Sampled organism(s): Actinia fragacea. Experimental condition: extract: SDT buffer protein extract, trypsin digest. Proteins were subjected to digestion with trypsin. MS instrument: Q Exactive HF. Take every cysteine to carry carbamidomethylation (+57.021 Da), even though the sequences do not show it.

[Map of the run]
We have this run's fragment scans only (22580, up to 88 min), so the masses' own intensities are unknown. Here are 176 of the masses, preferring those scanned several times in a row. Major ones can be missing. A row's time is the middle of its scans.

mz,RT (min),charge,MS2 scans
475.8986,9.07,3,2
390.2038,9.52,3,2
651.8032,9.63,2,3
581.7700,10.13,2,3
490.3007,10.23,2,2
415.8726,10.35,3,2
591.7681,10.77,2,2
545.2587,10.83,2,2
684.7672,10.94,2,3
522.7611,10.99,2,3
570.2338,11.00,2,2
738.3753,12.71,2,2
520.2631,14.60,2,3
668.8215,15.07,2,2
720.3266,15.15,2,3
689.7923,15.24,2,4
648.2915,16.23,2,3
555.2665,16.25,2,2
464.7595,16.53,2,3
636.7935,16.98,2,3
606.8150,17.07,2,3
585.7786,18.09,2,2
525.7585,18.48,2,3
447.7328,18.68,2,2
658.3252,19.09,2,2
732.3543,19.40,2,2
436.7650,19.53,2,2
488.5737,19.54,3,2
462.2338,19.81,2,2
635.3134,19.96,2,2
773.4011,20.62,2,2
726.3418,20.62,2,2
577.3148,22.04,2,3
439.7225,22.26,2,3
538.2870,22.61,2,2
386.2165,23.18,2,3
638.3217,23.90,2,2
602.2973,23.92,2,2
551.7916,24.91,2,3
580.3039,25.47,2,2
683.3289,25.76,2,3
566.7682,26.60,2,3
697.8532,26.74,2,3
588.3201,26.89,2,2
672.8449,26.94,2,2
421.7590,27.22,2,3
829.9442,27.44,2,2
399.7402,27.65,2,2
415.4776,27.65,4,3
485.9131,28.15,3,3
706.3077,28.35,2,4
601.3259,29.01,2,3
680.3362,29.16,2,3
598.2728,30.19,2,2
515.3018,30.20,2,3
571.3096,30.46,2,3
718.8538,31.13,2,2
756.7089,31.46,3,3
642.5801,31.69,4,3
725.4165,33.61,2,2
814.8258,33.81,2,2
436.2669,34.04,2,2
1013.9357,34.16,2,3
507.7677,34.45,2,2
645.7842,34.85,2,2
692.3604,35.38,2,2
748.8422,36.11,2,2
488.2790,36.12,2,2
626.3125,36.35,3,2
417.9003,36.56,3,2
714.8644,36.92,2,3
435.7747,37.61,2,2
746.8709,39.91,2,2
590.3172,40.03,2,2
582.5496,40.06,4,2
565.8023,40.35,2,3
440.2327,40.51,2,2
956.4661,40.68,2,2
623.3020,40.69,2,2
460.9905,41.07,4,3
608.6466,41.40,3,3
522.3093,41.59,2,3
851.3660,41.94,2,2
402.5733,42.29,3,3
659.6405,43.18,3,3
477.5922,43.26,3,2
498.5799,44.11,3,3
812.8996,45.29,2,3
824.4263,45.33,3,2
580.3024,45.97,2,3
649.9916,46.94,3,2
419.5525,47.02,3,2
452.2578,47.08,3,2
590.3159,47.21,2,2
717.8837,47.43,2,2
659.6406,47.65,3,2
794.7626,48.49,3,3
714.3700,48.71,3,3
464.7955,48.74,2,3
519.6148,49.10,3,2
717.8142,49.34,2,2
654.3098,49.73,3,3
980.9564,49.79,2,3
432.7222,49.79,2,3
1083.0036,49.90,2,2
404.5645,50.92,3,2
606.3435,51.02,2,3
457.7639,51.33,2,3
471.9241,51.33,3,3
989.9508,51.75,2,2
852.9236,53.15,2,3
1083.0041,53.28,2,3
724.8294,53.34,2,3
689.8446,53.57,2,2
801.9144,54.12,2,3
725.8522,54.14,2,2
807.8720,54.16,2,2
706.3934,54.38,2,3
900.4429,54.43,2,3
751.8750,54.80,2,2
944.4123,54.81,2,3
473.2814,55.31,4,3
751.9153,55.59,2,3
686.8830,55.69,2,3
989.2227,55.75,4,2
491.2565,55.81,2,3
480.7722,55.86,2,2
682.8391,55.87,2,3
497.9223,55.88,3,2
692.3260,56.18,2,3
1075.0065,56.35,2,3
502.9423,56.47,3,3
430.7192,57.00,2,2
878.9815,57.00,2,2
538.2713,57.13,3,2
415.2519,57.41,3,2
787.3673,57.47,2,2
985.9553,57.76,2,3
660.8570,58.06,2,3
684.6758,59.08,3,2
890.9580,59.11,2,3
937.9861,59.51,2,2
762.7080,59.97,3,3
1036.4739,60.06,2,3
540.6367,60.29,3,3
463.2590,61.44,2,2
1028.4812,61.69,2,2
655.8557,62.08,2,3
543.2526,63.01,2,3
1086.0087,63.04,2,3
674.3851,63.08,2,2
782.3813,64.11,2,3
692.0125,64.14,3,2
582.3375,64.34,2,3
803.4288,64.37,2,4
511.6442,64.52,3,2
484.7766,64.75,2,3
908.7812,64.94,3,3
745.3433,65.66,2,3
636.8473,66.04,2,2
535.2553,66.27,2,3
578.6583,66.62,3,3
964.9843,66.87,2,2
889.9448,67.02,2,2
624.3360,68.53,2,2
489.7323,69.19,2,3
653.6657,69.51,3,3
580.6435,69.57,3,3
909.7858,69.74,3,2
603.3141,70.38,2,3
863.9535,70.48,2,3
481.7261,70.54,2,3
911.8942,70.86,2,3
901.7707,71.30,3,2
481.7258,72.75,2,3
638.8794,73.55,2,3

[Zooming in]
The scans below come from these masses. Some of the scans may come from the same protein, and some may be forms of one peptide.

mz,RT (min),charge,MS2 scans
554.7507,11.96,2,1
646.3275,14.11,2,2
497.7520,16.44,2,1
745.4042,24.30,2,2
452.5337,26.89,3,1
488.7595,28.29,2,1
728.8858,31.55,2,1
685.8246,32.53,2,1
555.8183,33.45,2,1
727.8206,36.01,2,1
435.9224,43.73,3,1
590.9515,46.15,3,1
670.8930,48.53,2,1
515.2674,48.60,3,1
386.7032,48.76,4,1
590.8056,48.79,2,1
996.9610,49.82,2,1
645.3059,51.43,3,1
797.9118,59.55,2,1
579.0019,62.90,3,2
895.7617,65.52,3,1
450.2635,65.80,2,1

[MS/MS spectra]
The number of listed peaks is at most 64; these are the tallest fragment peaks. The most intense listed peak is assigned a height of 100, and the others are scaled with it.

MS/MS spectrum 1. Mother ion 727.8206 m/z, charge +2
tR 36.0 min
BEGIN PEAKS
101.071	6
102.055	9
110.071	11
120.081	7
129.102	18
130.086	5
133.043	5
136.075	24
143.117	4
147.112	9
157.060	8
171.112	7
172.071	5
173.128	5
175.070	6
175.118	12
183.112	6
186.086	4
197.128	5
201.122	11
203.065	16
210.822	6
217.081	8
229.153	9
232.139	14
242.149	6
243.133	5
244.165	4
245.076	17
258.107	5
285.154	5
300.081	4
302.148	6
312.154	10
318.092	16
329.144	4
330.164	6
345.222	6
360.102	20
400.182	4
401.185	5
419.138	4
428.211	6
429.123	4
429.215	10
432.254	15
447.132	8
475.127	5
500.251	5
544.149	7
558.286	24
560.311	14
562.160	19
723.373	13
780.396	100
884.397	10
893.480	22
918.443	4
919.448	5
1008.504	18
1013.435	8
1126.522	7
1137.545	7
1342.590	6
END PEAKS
Labelled peaks:
- y7, 780.396
- imm. Y, 136.075
- y8, 893.480
- int(DDE), 360.102
- b5, 562.160
- y9, 1008.504
- int(DE), 245.076
- b2, 203.065
- b3, 318.092
- y4, 432.254
- y2, 232.139
- y5, 560.311
- y6, 723.373
- y1, 175.118
- int(SL), 201.122
- imm. E, 102.055
- int(DE-CO), 217.081
- b4, 447.132
- b5-H2O, 544.149
- y10, 1137.545
- int(IG), 171.112
- imm. Q, 101.071
- a2, 175.070
- int(SL-H2O), 183.112
- y3, 345.222
- int(DDED), 475.127
- int(SL-CO), 173.128
- a4, 419.138
- b3-H2O, 300.081
- b4-H2O, 429.123
- int(IG-CO), 143.117
Proposed peptide: SDDEDIGYQSLGR, probability 0.99

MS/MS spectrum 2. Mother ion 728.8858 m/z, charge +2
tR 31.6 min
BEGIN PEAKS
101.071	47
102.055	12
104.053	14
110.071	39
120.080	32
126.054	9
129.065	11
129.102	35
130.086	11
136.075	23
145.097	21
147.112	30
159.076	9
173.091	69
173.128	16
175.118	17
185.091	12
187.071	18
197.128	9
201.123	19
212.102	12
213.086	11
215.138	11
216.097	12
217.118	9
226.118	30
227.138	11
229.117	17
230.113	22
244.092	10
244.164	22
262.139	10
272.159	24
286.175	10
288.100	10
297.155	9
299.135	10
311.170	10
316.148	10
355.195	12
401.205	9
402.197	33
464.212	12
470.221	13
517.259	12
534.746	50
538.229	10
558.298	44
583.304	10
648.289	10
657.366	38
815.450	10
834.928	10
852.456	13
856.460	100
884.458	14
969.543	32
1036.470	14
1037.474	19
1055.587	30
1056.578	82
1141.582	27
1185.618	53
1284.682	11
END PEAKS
Labelled peaks:
- y8, 856.460
- y10, 1056.578
- b2, 173.091
- y11, 1185.618
- imm. Q, 101.071
- y5, 558.298
- y6, 657.366
- y4, 402.197
- y9, 969.543
- b10, 1055.587
- int(PQ), 226.118
- b3, 272.159
- a3, 244.164
- a2, 145.097
- int(SI), 201.123
- int(VE), 229.117
- int(SI-CO), 173.128
- b5-H2O, 470.221
- imm. E, 102.055
- y12, 1284.682
- b6-H2O, 583.304
- int(VES), 316.148
- int(PQA), 297.155
- b4, 401.205
- y2-H2O, 159.076
Proposed peptide: TAVESIQAVRPQAS, probability 0.90

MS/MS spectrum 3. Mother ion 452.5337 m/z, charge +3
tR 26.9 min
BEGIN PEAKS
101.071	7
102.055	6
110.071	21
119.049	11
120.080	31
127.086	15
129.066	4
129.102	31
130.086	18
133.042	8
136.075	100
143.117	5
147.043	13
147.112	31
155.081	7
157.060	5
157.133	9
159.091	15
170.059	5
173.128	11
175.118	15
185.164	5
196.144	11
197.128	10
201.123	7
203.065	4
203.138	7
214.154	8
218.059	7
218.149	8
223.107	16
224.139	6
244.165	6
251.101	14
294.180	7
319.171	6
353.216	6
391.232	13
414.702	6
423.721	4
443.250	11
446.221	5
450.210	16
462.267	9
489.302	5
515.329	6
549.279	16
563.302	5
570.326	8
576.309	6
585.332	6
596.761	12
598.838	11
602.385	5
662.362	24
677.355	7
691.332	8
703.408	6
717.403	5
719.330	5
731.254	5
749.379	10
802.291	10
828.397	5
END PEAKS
Labelled peaks:
- imm. Y, 136.075
- y1-H2O, 129.102
- y1, 147.112
- imm. F, 120.080
- imm. H, 110.071
- y1-NH3, 130.086
- y3, 391.232
- y10++, 596.761
- y4, 462.267
- imm. C(cam), 133.042
- y6, 691.332
- y2, 294.180
- y7++, 414.702
- y7, 828.397
Proposed peptide: YGCFHNDAPFK, probability 0.99

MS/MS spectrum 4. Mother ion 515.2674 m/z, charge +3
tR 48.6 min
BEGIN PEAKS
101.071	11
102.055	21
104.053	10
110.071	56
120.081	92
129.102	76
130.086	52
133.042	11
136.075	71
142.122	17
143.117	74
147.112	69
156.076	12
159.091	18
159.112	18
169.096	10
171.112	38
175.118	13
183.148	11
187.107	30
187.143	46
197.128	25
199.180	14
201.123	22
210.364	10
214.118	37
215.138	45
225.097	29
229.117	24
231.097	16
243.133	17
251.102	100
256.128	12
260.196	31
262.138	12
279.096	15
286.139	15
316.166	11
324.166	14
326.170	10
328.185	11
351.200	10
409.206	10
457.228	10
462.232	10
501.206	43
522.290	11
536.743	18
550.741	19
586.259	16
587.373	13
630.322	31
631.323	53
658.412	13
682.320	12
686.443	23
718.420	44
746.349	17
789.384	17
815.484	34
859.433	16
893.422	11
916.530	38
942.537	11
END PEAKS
Labelled peaks:
- a2, 251.102
- imm. F, 120.081
- y1-H2O, 129.102
- imm. Y, 136.075
- y1, 147.112
- imm. H, 110.071
- y1-NH3, 130.086
- y3++, 187.143
- b8++, 501.206
- y2, 260.196
- b9++, 550.741
- b10++, 586.259
- int(DVA), 286.139
- b2, 279.096
- int(SHV), 324.166
- y6, 658.412
- y8, 942.537
Proposed peptide: DYSHVFHDVALLK, probability 0.99

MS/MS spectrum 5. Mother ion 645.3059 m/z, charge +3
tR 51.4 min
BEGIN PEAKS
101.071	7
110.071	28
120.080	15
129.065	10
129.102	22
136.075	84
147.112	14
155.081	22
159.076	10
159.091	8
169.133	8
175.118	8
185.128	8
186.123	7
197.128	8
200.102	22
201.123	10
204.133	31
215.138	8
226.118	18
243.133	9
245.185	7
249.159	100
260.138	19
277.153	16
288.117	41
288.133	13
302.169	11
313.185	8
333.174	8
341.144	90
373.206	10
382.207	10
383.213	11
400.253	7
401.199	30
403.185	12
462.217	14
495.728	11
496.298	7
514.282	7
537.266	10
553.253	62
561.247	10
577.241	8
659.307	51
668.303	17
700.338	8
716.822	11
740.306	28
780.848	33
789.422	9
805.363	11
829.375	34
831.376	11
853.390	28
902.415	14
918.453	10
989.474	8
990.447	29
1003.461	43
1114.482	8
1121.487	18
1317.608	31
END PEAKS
Labelled peaks:
- a2, 249.159
- int(PGAD), 341.144
- imm. Y, 136.075
- y15+++, 553.253
- y11++, 659.307
- y15++, 829.375
- y14++, 780.848
- y11, 1317.608
- y2, 204.133
- y8, 990.447
- y7, 853.390
- y6, 740.306
- imm. H, 110.071
- y1-H2O, 129.102
- int(PG), 155.081
- y9, 1121.487
- int(PGA), 226.118
- b2, 277.153
- y1, 147.112
- y4, 462.217
- y8++, 495.728
- y12++, 716.822
- int(PGADPV), 537.266
- int(GA), 129.065
- y9++, 561.247
- int(PV-CO), 169.133
- y5, 577.241
- int(PV), 197.128
- y3, 333.174
- y2-H2O, 186.123
- int(GA-CO), 101.071
Proposed peptide: YIPGADPVMHLYDEEGK, probability 0.99
Looks chimeric with: TWTAMNTYFR [z=2] - y1 175.118, b2 288.133, y5 700.338, y6 831.376, y7 902.415, y8 1003.461

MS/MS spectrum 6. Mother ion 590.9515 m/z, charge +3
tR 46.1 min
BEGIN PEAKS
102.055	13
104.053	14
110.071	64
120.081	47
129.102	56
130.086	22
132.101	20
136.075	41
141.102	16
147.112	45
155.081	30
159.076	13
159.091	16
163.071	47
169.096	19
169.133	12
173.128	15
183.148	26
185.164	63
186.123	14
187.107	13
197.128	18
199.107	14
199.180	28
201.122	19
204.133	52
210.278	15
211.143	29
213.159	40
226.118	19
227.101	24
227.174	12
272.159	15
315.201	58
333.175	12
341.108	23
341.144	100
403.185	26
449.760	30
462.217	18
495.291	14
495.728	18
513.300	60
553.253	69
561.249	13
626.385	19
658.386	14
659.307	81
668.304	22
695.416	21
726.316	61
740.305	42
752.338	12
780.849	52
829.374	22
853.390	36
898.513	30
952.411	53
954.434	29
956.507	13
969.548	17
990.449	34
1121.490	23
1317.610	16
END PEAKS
Compared with scan 5, the neutral mass is about 163.06 Da lighter. Recurring here: that scan's y8++, y9, y9++, y11, y11++, y14++, y15++ and y15+++.
Labelled peaks:
- int(PGAD), 341.144
- y11++, 659.307
- y15+++, 553.253
- imm. H, 110.071
- y1-H2O, 129.102
- y2, 204.133
- y14++, 780.849
- y1, 147.112
- y6, 740.305
- imm. Y, 136.075
- y7, 853.390
- y8, 990.449
- b2, 211.143
- a2, 183.148
- y9, 1121.490
- y15++, 829.374
- y1-NH3, 130.086
- int(PGA), 226.118
- y8++, 495.728
- y4, 462.217
- y11, 1317.610
- imm. M, 104.053
- y2-H2O, 186.123
- imm. E, 102.055
- y9++, 561.249
- y2-NH3, 187.107
- y13++, 752.338
- y3, 333.175
Proposed peptide: IPGADPVMHLYDEEGK, probability 0.99

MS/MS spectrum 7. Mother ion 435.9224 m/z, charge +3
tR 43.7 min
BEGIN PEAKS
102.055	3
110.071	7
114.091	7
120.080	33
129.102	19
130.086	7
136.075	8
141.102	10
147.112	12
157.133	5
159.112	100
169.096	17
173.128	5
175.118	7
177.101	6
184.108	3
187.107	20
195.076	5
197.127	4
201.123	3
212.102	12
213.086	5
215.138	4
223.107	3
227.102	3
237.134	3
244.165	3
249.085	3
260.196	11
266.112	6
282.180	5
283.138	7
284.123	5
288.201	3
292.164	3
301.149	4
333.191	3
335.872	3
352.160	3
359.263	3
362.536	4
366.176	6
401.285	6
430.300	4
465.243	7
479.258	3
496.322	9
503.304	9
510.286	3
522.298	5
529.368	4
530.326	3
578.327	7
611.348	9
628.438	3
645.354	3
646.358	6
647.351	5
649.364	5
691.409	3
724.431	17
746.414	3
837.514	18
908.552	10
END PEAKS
Labelled peaks:
- a2, 159.112
- b2, 187.107
- y1-H2O, 129.102
- y7, 837.514
- b2-H2O, 169.096
- y6, 724.431
- int(NP), 212.102
- y1, 147.112
- y2, 260.196
- y8, 908.552
- y5, 611.348
- y9++, 503.304
- y4, 496.322
- b9-H2O++, 465.243
- imm. H, 110.071
- b3-H2O, 283.138
- y1-NH3, 130.086
- int(LDH), 366.176
- int(PAILDH), 647.351
- b3-NH3, 284.123
- int(PAI), 282.180
- b3, 301.149
- y9+++, 335.872
- int(NP-CO), 184.108
- int(DHV), 352.160
- y3, 359.263
- int(HV), 237.134
- int(PAILD), 510.286
- int(ILDH), 479.258
Proposed peptide: SVNPAILDHVLK, probability 0.99

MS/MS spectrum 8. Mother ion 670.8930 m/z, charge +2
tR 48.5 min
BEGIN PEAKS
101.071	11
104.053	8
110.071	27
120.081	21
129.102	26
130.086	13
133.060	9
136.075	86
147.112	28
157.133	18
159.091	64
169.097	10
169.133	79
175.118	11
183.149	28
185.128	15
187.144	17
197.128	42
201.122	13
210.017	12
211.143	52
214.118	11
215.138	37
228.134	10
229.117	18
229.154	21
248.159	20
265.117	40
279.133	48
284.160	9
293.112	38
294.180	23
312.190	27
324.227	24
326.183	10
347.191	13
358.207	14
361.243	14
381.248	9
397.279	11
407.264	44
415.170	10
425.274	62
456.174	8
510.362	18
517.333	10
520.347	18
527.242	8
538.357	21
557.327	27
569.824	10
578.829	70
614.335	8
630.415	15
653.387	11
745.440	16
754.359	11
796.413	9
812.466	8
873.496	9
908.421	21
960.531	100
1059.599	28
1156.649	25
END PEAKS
Labelled peaks:
- y9, 960.531
- y11++, 578.829
- y1, 147.112
- y10, 1059.599
- y1-H2O, 129.102
- y11, 1156.649
- y2, 248.159
- a2, 157.133
- y7, 745.440
- y6, 630.415
- b2, 185.128
- y3, 361.243
- y1-NH3, 130.086
- imm. Q, 101.071
- y5, 517.333
- y11-H2O++, 569.824
- int(PVS), 284.160
- y8, 873.496
- b4, 381.248
- int(PVSQD), 527.242
Proposed peptide: IAPVSQDLGVLTK, probability 0.99

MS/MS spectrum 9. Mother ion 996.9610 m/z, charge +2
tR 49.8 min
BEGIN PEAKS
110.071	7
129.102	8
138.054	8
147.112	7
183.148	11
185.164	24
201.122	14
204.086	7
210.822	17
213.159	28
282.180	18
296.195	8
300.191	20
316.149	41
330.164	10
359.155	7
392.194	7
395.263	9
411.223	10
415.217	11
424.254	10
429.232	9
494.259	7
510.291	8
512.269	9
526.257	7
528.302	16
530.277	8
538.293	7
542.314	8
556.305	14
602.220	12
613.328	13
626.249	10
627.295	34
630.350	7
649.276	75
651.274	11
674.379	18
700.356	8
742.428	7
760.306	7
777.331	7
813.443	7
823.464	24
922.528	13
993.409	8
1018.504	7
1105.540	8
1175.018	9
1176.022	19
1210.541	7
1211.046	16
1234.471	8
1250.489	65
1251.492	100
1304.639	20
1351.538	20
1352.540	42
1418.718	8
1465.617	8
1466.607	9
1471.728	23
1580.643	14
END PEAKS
Labelled peaks:
- y10 iso1, 1251.492
- y5, 649.276
- y10, 1250.489
- y11 iso1, 1352.540
- int(SLD), 316.149
- b2, 213.159
- a2, 185.164
- y11, 1351.538
- b3, 300.191
- b3-H2O, 282.180
- b5, 528.302
- int(PCSEQ), 602.220
- int(VSLD), 415.217
- int(DIT), 330.164
- int(SLDI), 429.232
- b4-H2O, 395.263
- b5-H2O, 510.291
- y1-H2O, 129.102
- y8, 993.409
- y1, 147.112
- y6-NH3, 760.306
- b7, 742.428
- y3, 392.194
- y6, 777.331
Proposed peptide: LVSLDITPCSEQPCNMK via the M+1 peak, probability 0.15 or LVSLDITPCSEQ[+0.9840]PCNMK, probability 0.10 or something unlisted, probability 0.75

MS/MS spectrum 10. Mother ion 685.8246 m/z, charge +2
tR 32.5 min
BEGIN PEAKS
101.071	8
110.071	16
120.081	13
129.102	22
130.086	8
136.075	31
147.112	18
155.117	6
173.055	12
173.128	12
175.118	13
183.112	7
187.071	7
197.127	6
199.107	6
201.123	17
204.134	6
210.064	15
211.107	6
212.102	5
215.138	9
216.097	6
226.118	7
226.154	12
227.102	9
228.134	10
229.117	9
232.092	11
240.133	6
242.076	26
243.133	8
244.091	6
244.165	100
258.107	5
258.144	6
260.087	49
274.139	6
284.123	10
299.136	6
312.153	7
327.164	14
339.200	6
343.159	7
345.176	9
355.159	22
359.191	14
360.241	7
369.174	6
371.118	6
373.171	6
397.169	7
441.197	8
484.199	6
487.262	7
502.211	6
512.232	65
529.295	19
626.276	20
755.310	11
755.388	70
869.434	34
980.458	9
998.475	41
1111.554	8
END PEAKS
Labelled peaks:
- y2, 244.165
- y7, 755.388
- int(PEGID), 512.232
- b3, 260.087
- y9, 998.475
- y8, 869.434
- b3-H2O, 242.076
- y1-H2O, 129.102
- b4-H2O, 355.159
- y5, 529.295
- y1, 147.112
- int(SI), 201.123
- y3, 359.191
- b2, 173.055
- int(SI-CO), 173.128
- y2-H2O, 226.154
- a3, 232.092
- int(PEG), 284.123
- int(IE-CO), 215.138
- y9-H2O, 980.458
- int(ID), 229.117
- a4, 345.176
- int(PE), 227.102
- y1-NH3, 130.086
- int(IE), 243.133
- y10, 1111.554
- int(SI-H2O), 183.112
- int(EG), 187.071
- b4, 373.171
- b5-H2O, 484.199
- b5, 502.211
- int(GSI), 258.144
- int(GSI-H2O), 240.133
- int(PE-CO), 199.107
- int(EN-CO), 216.097
- int(EN), 244.091
- int(NP), 212.102
Proposed peptide: DGSIENPEGIDPK, probability 0.99

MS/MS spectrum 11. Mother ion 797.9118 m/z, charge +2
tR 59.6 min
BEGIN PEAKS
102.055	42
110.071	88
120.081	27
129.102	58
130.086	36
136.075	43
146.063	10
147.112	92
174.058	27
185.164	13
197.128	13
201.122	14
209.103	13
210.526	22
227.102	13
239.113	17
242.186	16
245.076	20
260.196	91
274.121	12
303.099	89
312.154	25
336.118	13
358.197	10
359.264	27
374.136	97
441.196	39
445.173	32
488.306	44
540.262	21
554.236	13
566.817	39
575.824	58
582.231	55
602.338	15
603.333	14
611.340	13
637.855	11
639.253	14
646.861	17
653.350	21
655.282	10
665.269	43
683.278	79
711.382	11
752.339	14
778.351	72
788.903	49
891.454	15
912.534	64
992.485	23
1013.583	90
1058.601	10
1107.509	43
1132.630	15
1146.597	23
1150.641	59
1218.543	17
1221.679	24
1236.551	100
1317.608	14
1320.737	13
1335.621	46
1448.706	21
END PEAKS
Labelled peaks:
- b11, 1236.551
- b3, 374.136
- y1, 147.112
- y2, 260.196
- y9, 1013.583
- b2, 303.099
- imm. H, 110.071
- b6, 683.278
- b7-H2O, 778.351
- y8, 912.534
- y10, 1150.641
- y1-H2O, 129.102
- y10++, 575.824
- b5, 582.231
- precursor-H2O++, 788.903
- b12, 1335.621
- y4, 488.306
- b6-H2O, 665.269
- b10, 1107.509
- imm. E, 102.055
- y10-H2O++, 566.817
- int(PVDE), 441.196
- y1-NH3, 130.086
- b4, 445.173
- b1, 174.058
- y3, 359.264
- int(PVD), 312.154
- y11, 1221.679
- b9, 992.485
- int(PVDEVL), 653.350
- int(PVDEV), 540.262
- b13, 1448.706
- int(DE), 245.076
- int(HT), 239.113
- y12++, 646.861
- b11-H2O, 1218.543
- y2-H2O, 242.186
- y10-H2O, 1132.630
- y11-H2O++, 602.338
- b12-H2O, 1317.608
- y5, 603.333
- int(PV), 197.128
- int(AH), 209.103
- y11++, 611.340
- a5, 554.236
- y13++, 711.382
- y12-H2O++, 637.855
- a1, 146.063
- a6, 655.282
Proposed peptide: [+42.0106]-MEAAHTLPVDEVLK, probability 0.99

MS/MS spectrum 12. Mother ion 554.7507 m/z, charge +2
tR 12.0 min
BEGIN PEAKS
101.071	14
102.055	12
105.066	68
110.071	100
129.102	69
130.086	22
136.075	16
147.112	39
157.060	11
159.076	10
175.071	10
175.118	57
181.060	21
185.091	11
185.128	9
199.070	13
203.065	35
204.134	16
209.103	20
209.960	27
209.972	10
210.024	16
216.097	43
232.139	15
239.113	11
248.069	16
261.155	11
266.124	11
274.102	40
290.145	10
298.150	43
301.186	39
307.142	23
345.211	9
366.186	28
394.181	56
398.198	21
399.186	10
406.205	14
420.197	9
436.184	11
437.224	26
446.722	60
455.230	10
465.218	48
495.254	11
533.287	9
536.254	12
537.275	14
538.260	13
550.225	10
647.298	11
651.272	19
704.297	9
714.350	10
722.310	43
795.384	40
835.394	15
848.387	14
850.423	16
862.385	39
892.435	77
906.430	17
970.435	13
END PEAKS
Labelled peaks:
- y1-H2O, 129.102
- y6, 722.310
- b3, 274.102
- y1, 147.112
- b2, 203.065
- y2, 307.142
- y1-NH3, 130.086
- y5, 651.272
- y8, 906.430
- y7, 835.394
- imm. E, 102.055
- y3, 436.184
- y4, 550.225
- a2, 175.071
- y6-H2O, 704.297
Proposed peptide: SDALATNECK, probability 0.99

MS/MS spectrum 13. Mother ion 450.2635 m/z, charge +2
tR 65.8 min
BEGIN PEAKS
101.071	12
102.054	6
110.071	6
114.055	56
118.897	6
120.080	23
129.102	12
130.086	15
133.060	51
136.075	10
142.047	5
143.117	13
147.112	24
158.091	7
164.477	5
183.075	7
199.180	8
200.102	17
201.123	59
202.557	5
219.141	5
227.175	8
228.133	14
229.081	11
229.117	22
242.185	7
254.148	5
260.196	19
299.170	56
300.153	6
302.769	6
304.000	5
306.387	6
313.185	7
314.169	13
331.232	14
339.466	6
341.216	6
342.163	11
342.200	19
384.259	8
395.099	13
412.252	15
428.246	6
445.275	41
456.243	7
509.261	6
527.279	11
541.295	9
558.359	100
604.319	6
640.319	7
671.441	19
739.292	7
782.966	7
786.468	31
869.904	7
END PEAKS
Labelled peaks:
- y5, 558.359
- int(DI-CO), 201.123
- int(INA), 299.170
- b1, 114.055
- y4, 445.275
- y7, 786.468
- y1, 147.112
- int(DI), 229.117
- y2, 260.196
- y6, 671.441
- int(DII), 342.200
- int(IINA), 412.252
- y1-NH3, 130.086
- y3, 331.232
- int(IN), 228.133
- a3, 314.169
- y1-H2O, 129.102
- b3, 342.163
- b2, 229.081
- int(II-CO), 199.180
- int(II), 227.175
- int(DIIN), 456.243
- y2-H2O, 242.185
- y4-NH3, 428.246
- int(IIN), 341.216
Proposed peptide: [+42.0106]-ADIINAIK, probability 0.99

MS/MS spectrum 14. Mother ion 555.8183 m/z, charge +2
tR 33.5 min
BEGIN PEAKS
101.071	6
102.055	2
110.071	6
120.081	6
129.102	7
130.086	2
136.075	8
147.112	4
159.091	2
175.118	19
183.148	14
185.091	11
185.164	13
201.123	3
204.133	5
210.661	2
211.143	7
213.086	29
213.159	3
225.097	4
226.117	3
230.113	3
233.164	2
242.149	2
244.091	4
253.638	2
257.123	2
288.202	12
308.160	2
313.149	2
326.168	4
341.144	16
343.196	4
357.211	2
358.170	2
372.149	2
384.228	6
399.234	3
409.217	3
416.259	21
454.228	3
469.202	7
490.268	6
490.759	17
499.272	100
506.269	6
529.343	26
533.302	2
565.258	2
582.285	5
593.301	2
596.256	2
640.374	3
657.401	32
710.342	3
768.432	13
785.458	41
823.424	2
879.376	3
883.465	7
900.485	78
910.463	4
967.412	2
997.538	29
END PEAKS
Labelled peaks:
- y9++, 499.272
- y8, 900.485
- y7, 785.458
- y6, 657.401
- y9, 997.538
- int(PD), 213.086
- y5, 529.343
- y1, 175.118
- y9-NH3++, 490.759
- int(PDQ), 341.144
- a2, 183.148
- y7-NH3, 768.432
- int(PD-CO), 185.091
- b2, 211.143
- int(PDQQ), 469.202
- y8-NH3, 883.465
- y9-H2O++, 490.268
- imm. Q, 101.071
- b5, 582.285
- b3, 326.168
- int(DQ), 244.091
- y6-NH3, 640.374
- b4, 454.228
- b3-H2O, 308.160
- int(DQQ), 372.149
- b5-NH3, 565.258
- int(QQ), 257.123
Proposed peptide: LPDQQVGVVR, probability 0.99

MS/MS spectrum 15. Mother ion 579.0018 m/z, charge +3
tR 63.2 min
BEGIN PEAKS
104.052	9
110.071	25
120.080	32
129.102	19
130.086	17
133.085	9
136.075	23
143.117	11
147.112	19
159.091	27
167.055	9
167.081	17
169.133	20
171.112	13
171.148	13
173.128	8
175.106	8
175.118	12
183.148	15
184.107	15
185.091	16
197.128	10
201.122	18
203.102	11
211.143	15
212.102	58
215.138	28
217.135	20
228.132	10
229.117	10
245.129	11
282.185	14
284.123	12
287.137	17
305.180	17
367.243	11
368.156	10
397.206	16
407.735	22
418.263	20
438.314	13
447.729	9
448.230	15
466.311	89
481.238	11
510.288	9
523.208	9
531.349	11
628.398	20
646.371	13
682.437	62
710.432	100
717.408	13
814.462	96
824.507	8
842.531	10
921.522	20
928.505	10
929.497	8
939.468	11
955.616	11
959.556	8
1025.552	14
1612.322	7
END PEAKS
Labelled peaks:
- b6, 710.432
- y8, 814.462
- b4, 466.311
- a6, 682.437
- int(PN), 212.102
- imm. F, 120.080
- y8++, 407.735
- b8, 921.522
- y4, 418.263
- int(VP-CO), 169.133
- y1-H2O, 129.102
- y1, 147.112
- y4-NH3++, 201.122
- y1-NH3, 130.086
- y3, 305.180
- int(PADL), 397.206
- int(PL), 211.143
- int(PL-CO), 183.148
- int(PN-CO), 184.107
- y10, 1025.552
- b5++, 282.185
- y7, 717.408
- a4, 438.314
- y6, 646.371
- int(IG), 171.112
- b3-H2O++, 175.118
- int(PAD), 284.123
- int(PF), 245.129
- int(IG-CO), 143.117
- y5, 531.349
- b3, 367.243
- int(DL), 229.117
- y9, 928.505
- int(VP), 197.128
- int(PADLI), 510.288
Proposed peptide: RPLVPFPNPADLIGTK, probability 0.99

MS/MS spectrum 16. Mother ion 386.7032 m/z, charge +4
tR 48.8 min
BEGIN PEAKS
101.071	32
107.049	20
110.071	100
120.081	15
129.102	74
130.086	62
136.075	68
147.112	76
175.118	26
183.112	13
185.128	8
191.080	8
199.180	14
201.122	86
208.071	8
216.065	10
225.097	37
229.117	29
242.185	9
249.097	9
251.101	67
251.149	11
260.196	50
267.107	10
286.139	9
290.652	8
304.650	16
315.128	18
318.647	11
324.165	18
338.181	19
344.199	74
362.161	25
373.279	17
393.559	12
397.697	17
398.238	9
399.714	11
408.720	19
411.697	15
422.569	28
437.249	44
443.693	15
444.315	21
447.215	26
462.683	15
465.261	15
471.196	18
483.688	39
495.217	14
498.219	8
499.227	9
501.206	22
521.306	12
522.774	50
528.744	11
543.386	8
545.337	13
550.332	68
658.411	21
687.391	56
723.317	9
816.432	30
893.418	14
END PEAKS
The same neutral mass as scan 4, at another charge and at about the same time. The peaks in common include that scan's b8++, y1, y2 and y6.
Labelled peaks:
- imm. H, 110.071
- y1, 147.112
- y1-H2O, 129.102
- imm. Y, 136.075
- a2, 251.101
- y1-NH3, 130.086
- y2, 260.196
- y11+++, 422.569
- b8++, 501.206
- y6, 658.411
- y4, 444.315
- int(SHV), 324.165
- y3, 373.279
- b7++, 443.693
- imm. F, 120.081
- y10+++, 393.559
- y9++, 521.306
- int(VFHD), 499.227
- y7++, 398.238
- y2-H2O, 242.185
- int(DVA), 286.139
- y5, 543.386
Proposed peptide: DYSHVFHDVALLK, probability 0.99

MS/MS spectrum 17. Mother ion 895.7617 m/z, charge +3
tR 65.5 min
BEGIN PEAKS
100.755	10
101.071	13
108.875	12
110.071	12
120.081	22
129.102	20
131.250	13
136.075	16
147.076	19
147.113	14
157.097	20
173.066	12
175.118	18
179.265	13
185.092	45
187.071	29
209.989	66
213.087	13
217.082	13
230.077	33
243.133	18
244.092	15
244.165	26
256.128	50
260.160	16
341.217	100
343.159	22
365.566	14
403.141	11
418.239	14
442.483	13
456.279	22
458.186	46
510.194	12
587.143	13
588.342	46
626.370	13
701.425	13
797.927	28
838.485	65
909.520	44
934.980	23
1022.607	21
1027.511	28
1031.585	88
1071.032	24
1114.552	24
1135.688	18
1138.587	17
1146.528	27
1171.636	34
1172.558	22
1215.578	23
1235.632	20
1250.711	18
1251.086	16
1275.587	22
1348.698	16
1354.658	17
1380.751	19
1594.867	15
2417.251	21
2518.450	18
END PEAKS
Labelled peaks:
- int(LGLG), 341.217
- y8, 838.485
- b3, 256.128
- b5, 458.186
- y6, 588.342
- b2, 185.092
- y9, 909.520
- y15++, 797.927
- y19++, 1027.511
- y21++, 1114.552
- y20++, 1071.032
- y23++, 1215.578
- b4, 343.159
- y10, 1022.607
- a2, 157.097
- y1, 175.118
- y11, 1135.688
- y12, 1250.711
- y24++, 1251.086
- y4, 418.239
- imm. Q, 101.071
- y7, 701.425
- imm. H, 110.071
Proposed peptide: SPASDSSGECISQEDLLAHLGLGSVR, probability 0.99

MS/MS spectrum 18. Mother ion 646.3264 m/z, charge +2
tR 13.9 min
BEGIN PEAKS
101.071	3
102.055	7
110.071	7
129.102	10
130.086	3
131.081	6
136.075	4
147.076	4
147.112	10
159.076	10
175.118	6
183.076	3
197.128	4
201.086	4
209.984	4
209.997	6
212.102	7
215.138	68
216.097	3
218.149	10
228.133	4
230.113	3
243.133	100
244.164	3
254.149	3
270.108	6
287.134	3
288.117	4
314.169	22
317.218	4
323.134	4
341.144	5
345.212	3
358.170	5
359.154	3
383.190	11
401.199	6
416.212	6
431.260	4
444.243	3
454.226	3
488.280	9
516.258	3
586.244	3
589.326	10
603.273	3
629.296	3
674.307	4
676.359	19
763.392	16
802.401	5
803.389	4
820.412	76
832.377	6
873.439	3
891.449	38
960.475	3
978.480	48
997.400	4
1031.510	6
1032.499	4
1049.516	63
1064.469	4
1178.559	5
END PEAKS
Labelled peaks:
- b2, 243.133
- y9, 820.412
- a2, 215.138
- y12, 1049.516
- y11, 978.480
- y10, 891.449
- b3, 314.169
- y7, 676.359
- y8, 763.392
- b4-H2O, 383.190
- int(AS), 159.076
- y1-H2O, 129.102
- y6, 589.326
- y2, 218.149
- y1, 147.112
- y5, 488.280
- int(ASA-H2O), 212.102
- imm. E, 102.055
- b4, 401.199
- int(AS-CO), 131.081
- int(EAS-H2O), 270.108
- y12-H2O, 1031.510
- y9-H2O, 802.401
- y13, 1178.559
- y9-NH3, 803.389
- y3, 317.218
- y12-NH3, 1032.499
- int(EAS), 288.117
- y4, 431.260
- int(EA), 201.086
- int(SAG), 216.097
- int(EA-H2O), 183.076
- y1-NH3, 130.086
- b5-H2O, 454.226
- y11-H2O, 960.475
- int(ASA), 230.113
- y12-H2O++, 516.258
- int(EASA), 359.154
- y10-H2O, 873.439
- int(ASAG), 287.134
Proposed peptide: LEASAGSSTGNVAK, probability 0.99

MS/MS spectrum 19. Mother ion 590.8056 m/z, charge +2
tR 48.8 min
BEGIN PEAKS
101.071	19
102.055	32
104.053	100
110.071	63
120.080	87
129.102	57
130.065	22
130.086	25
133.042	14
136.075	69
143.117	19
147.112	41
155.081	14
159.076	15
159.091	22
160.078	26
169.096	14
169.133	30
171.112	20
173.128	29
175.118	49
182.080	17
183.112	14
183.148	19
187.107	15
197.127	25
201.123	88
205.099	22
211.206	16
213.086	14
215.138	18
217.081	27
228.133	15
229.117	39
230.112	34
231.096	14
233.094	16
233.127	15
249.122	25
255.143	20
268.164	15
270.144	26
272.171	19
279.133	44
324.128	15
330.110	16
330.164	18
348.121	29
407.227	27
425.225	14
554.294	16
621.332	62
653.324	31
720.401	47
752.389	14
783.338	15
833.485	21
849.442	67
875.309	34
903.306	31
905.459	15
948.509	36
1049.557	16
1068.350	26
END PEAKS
Labelled peaks:
- imm. M, 104.053
- imm. Y, 136.075
- y5, 621.332
- y1, 175.118
- y6, 720.401
- y8, 948.509
- b3, 348.121
- a2, 205.099
- y7, 833.485
- y2-NH3, 255.143
- y2, 272.171
- int(TDL), 330.164
- y9, 1049.557
- b3-H2O, 330.110
- b2, 233.094
Proposed peptide: MTDLVSYVPR, probability 0.99

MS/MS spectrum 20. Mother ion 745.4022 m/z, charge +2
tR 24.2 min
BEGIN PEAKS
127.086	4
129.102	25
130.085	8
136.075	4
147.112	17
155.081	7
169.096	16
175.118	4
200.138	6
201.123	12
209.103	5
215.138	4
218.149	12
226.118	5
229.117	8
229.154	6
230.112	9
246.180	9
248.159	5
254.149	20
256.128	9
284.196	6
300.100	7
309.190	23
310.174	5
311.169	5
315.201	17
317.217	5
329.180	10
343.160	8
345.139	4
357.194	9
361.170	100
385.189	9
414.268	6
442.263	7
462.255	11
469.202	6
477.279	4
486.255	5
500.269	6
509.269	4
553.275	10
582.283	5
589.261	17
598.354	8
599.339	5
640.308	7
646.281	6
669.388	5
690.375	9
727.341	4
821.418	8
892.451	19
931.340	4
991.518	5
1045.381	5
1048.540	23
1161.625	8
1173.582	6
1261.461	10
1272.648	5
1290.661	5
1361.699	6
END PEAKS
Labelled peaks:
- y1-H2O, 129.102
- y12, 1048.540
- y10, 892.451
- y1, 147.112
- y2-NH3, 201.123
- y2, 218.149
- b3, 329.180
- y8, 690.375
- int(GTA), 230.112
- y1-NH3, 130.085
- y9, 821.418
- y13, 1161.625
- b6, 598.354
- b4, 442.263
- b2, 200.138
- b13, 1173.582
- a4, 414.268
- y15, 1361.699
- y14, 1290.661
- y3, 317.217
- b7, 669.388
- y11, 991.518
- b14, 1272.648
- b3-H2O, 311.169
Proposed peptide: KAEIGVAMGSGTAVAK, probability 0.99

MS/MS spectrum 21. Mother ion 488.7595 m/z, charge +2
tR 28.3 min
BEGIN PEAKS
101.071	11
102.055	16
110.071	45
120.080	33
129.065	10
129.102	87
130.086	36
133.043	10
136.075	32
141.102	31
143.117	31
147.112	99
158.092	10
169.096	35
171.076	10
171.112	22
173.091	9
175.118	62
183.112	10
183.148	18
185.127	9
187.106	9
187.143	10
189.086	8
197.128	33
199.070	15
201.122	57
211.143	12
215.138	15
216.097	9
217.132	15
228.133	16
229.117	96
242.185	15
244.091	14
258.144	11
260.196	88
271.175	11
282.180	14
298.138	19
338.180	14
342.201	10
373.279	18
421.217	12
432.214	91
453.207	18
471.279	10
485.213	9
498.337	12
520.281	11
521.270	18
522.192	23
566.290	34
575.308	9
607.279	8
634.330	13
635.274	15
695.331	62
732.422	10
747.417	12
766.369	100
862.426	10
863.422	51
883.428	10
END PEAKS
Labelled peaks:
- y6, 766.369
- y7++, 432.214
- y1, 175.118
- y5, 695.331
- y7, 863.422
- y4, 566.290
- imm. Y, 136.075
- int(PAE), 298.138
- y3, 453.207
- a2, 183.148
- imm. E, 102.055
- b3, 282.180
- b2, 211.143
- y1-NH3, 158.092
Proposed peptide: IPAEIYDR, probability 0.99

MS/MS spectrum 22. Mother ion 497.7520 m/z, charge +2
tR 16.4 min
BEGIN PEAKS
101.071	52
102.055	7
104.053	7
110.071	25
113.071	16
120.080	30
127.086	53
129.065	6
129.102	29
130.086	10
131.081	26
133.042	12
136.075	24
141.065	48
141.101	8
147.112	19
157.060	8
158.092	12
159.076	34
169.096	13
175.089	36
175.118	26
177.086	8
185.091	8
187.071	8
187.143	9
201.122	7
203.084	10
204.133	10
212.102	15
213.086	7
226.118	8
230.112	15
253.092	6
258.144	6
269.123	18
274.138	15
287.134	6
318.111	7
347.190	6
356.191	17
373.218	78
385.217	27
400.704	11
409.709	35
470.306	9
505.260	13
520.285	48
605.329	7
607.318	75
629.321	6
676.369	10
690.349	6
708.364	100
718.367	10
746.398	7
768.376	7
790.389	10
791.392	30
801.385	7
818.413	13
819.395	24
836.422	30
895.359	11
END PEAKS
Labelled peaks:
- y6, 708.364
- y3, 373.218
- y5, 607.318
- imm. Q, 101.071
- b2-H2O, 141.065
- y4, 520.285
- y7-H2O++, 409.709
- b2, 159.076
- y7, 836.422
- imm. F, 120.080
- a2, 131.081
- y1, 175.118
- y7-NH3, 819.395
- b3-H2O, 269.123
- y3-NH3, 356.191
- int(TQ-H2O), 212.102
- int(TQ), 230.112
- y7-H2O, 818.413
- y1-NH3, 158.092
- y6-H2O, 690.349
- b3, 287.134
Proposed peptide: GTQTSFPTR, probability 0.99

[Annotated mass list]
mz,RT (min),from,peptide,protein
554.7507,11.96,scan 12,SDALATNECK,Protein NLRC3-like (A0A6P8IRK0)
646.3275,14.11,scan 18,LEASAGSSTGNVAK,Hydroxysteroid dehydrogenase-like protein 2 (A0A6P8IDJ4)
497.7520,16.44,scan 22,GTQTSFPTR,Ribokinase (A0A6P8HC99)
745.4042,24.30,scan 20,KAEIGVAMGSGTAVAK,Calcium-transporting ATPase (A0A6P8J171)
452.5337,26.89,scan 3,YGCFHNDAPFK,Pancreatic lipase-related protein 2-like isoform X1 (A0A6P8HG68)
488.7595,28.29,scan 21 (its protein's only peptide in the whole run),IPAEIYDR,Programmed cell death protein 10-like (A0A6P8IPP4) (rests on one peptide)
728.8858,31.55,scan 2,TAVESIQAVRPQAS,Myb-like protein X (A0A6P8HNM3)
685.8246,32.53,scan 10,DGSIENPEGIDPK,Glutamate dehydrogenase (A0A6P8ICS6)
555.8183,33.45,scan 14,LPDQQVGVVR,Protein NLRC3-like (A0A6P8IRK0)
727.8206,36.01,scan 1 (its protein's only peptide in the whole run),SDDEDIGYQSLGR,Rootletin-like isoform X1 (A0A6P8HCS5) (rests on one peptide)
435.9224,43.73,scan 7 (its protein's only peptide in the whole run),SVNPAILDHVLK,Sperm-associated antigen 17-like (A0A6P8ILX3) (rests on one peptide)
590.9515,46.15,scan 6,IPGADPVMHLYDEEGK,Glutamic acid-rich protein-like (A0A6P8J654)
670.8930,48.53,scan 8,IAPVSQDLGVLTK,Pancreatic lipase-related protein 2-like isoform X1 (A0A6P8HG68)
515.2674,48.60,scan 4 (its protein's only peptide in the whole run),DYSHVFHDVALLK,Chymotrypsinogen A-like (A0A6P8J9F5) (rests on one peptide)
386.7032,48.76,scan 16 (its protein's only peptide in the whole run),DYSHVFHDVALLK,Chymotrypsinogen A-like (A0A6P8J9F5) (rests on one peptide)
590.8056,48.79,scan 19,MTDLVSYVPR,Ribokinase (A0A6P8HC99)
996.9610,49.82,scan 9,LVSLDITPCSEQPCNMK via the M+1 peak (only a guess),"NPC intracellular cholesterol transporter 2-like (A0A6P8IYL3), if the peptide is right"
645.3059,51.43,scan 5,YIPGADPVMHLYDEEGK,Glutamic acid-rich protein-like (A0A6P8J654)
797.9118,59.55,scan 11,[+42.0106]-MEAAHTLPVDEVLK,Calcium-transporting ATPase (A0A6P8J171)
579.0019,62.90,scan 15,RPLVPFPNPADLIGTK,Pancreatic lipase-related protein 2-like isoform X1 (A0A6P8HG68)
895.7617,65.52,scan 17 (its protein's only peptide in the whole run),SPASDSSGECISQEDLLAHLGLGSVR,Transcriptional repressor p66 alpha-like (A0A6P8IPS8) (rests on one peptide)
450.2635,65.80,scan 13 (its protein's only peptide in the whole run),[+42.0106]-ADIINAIK,Myotrophin-like (A0A6P8J7R4) (rests on one peptide)

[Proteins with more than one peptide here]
- Scans 3, 8 and 15: 3 peptides of Pancreatic lipase-related protein 2-like isoform X1 (LOC116291758, A0A6P8HG68, Actinia tenebrosa). These scans cover residues 40-66 and 406-418 of its 472 residues.
- Scans 5 and 6: 2 peptides of Glutamic acid-rich protein-like (LOC116308865, A0A6P8J654, Actinia tenebrosa). These scans cover residues 56-72 of its 157 residues.
- Scans 11 and 20: 2 peptides of Calcium-transporting ATPase (LOC116307218, A0A6P8J171, Actinia tenebrosa). These scans cover residues 1-14 and 716-731 of its 1007 residues.
- Scans 12 and 14: 2 peptides of Protein NLRC3-like (LOC116303997, A0A6P8IRK0, Actinia tenebrosa). These scans cover residues 470-479 and 708-717 of its 1099 residues.
- Scans 19 and 22: 2 peptides of Ribokinase (LOC116291087, A0A6P8HC99, Actinia tenebrosa). These scans cover residues 17-26 and 298-306 of its 326 residues.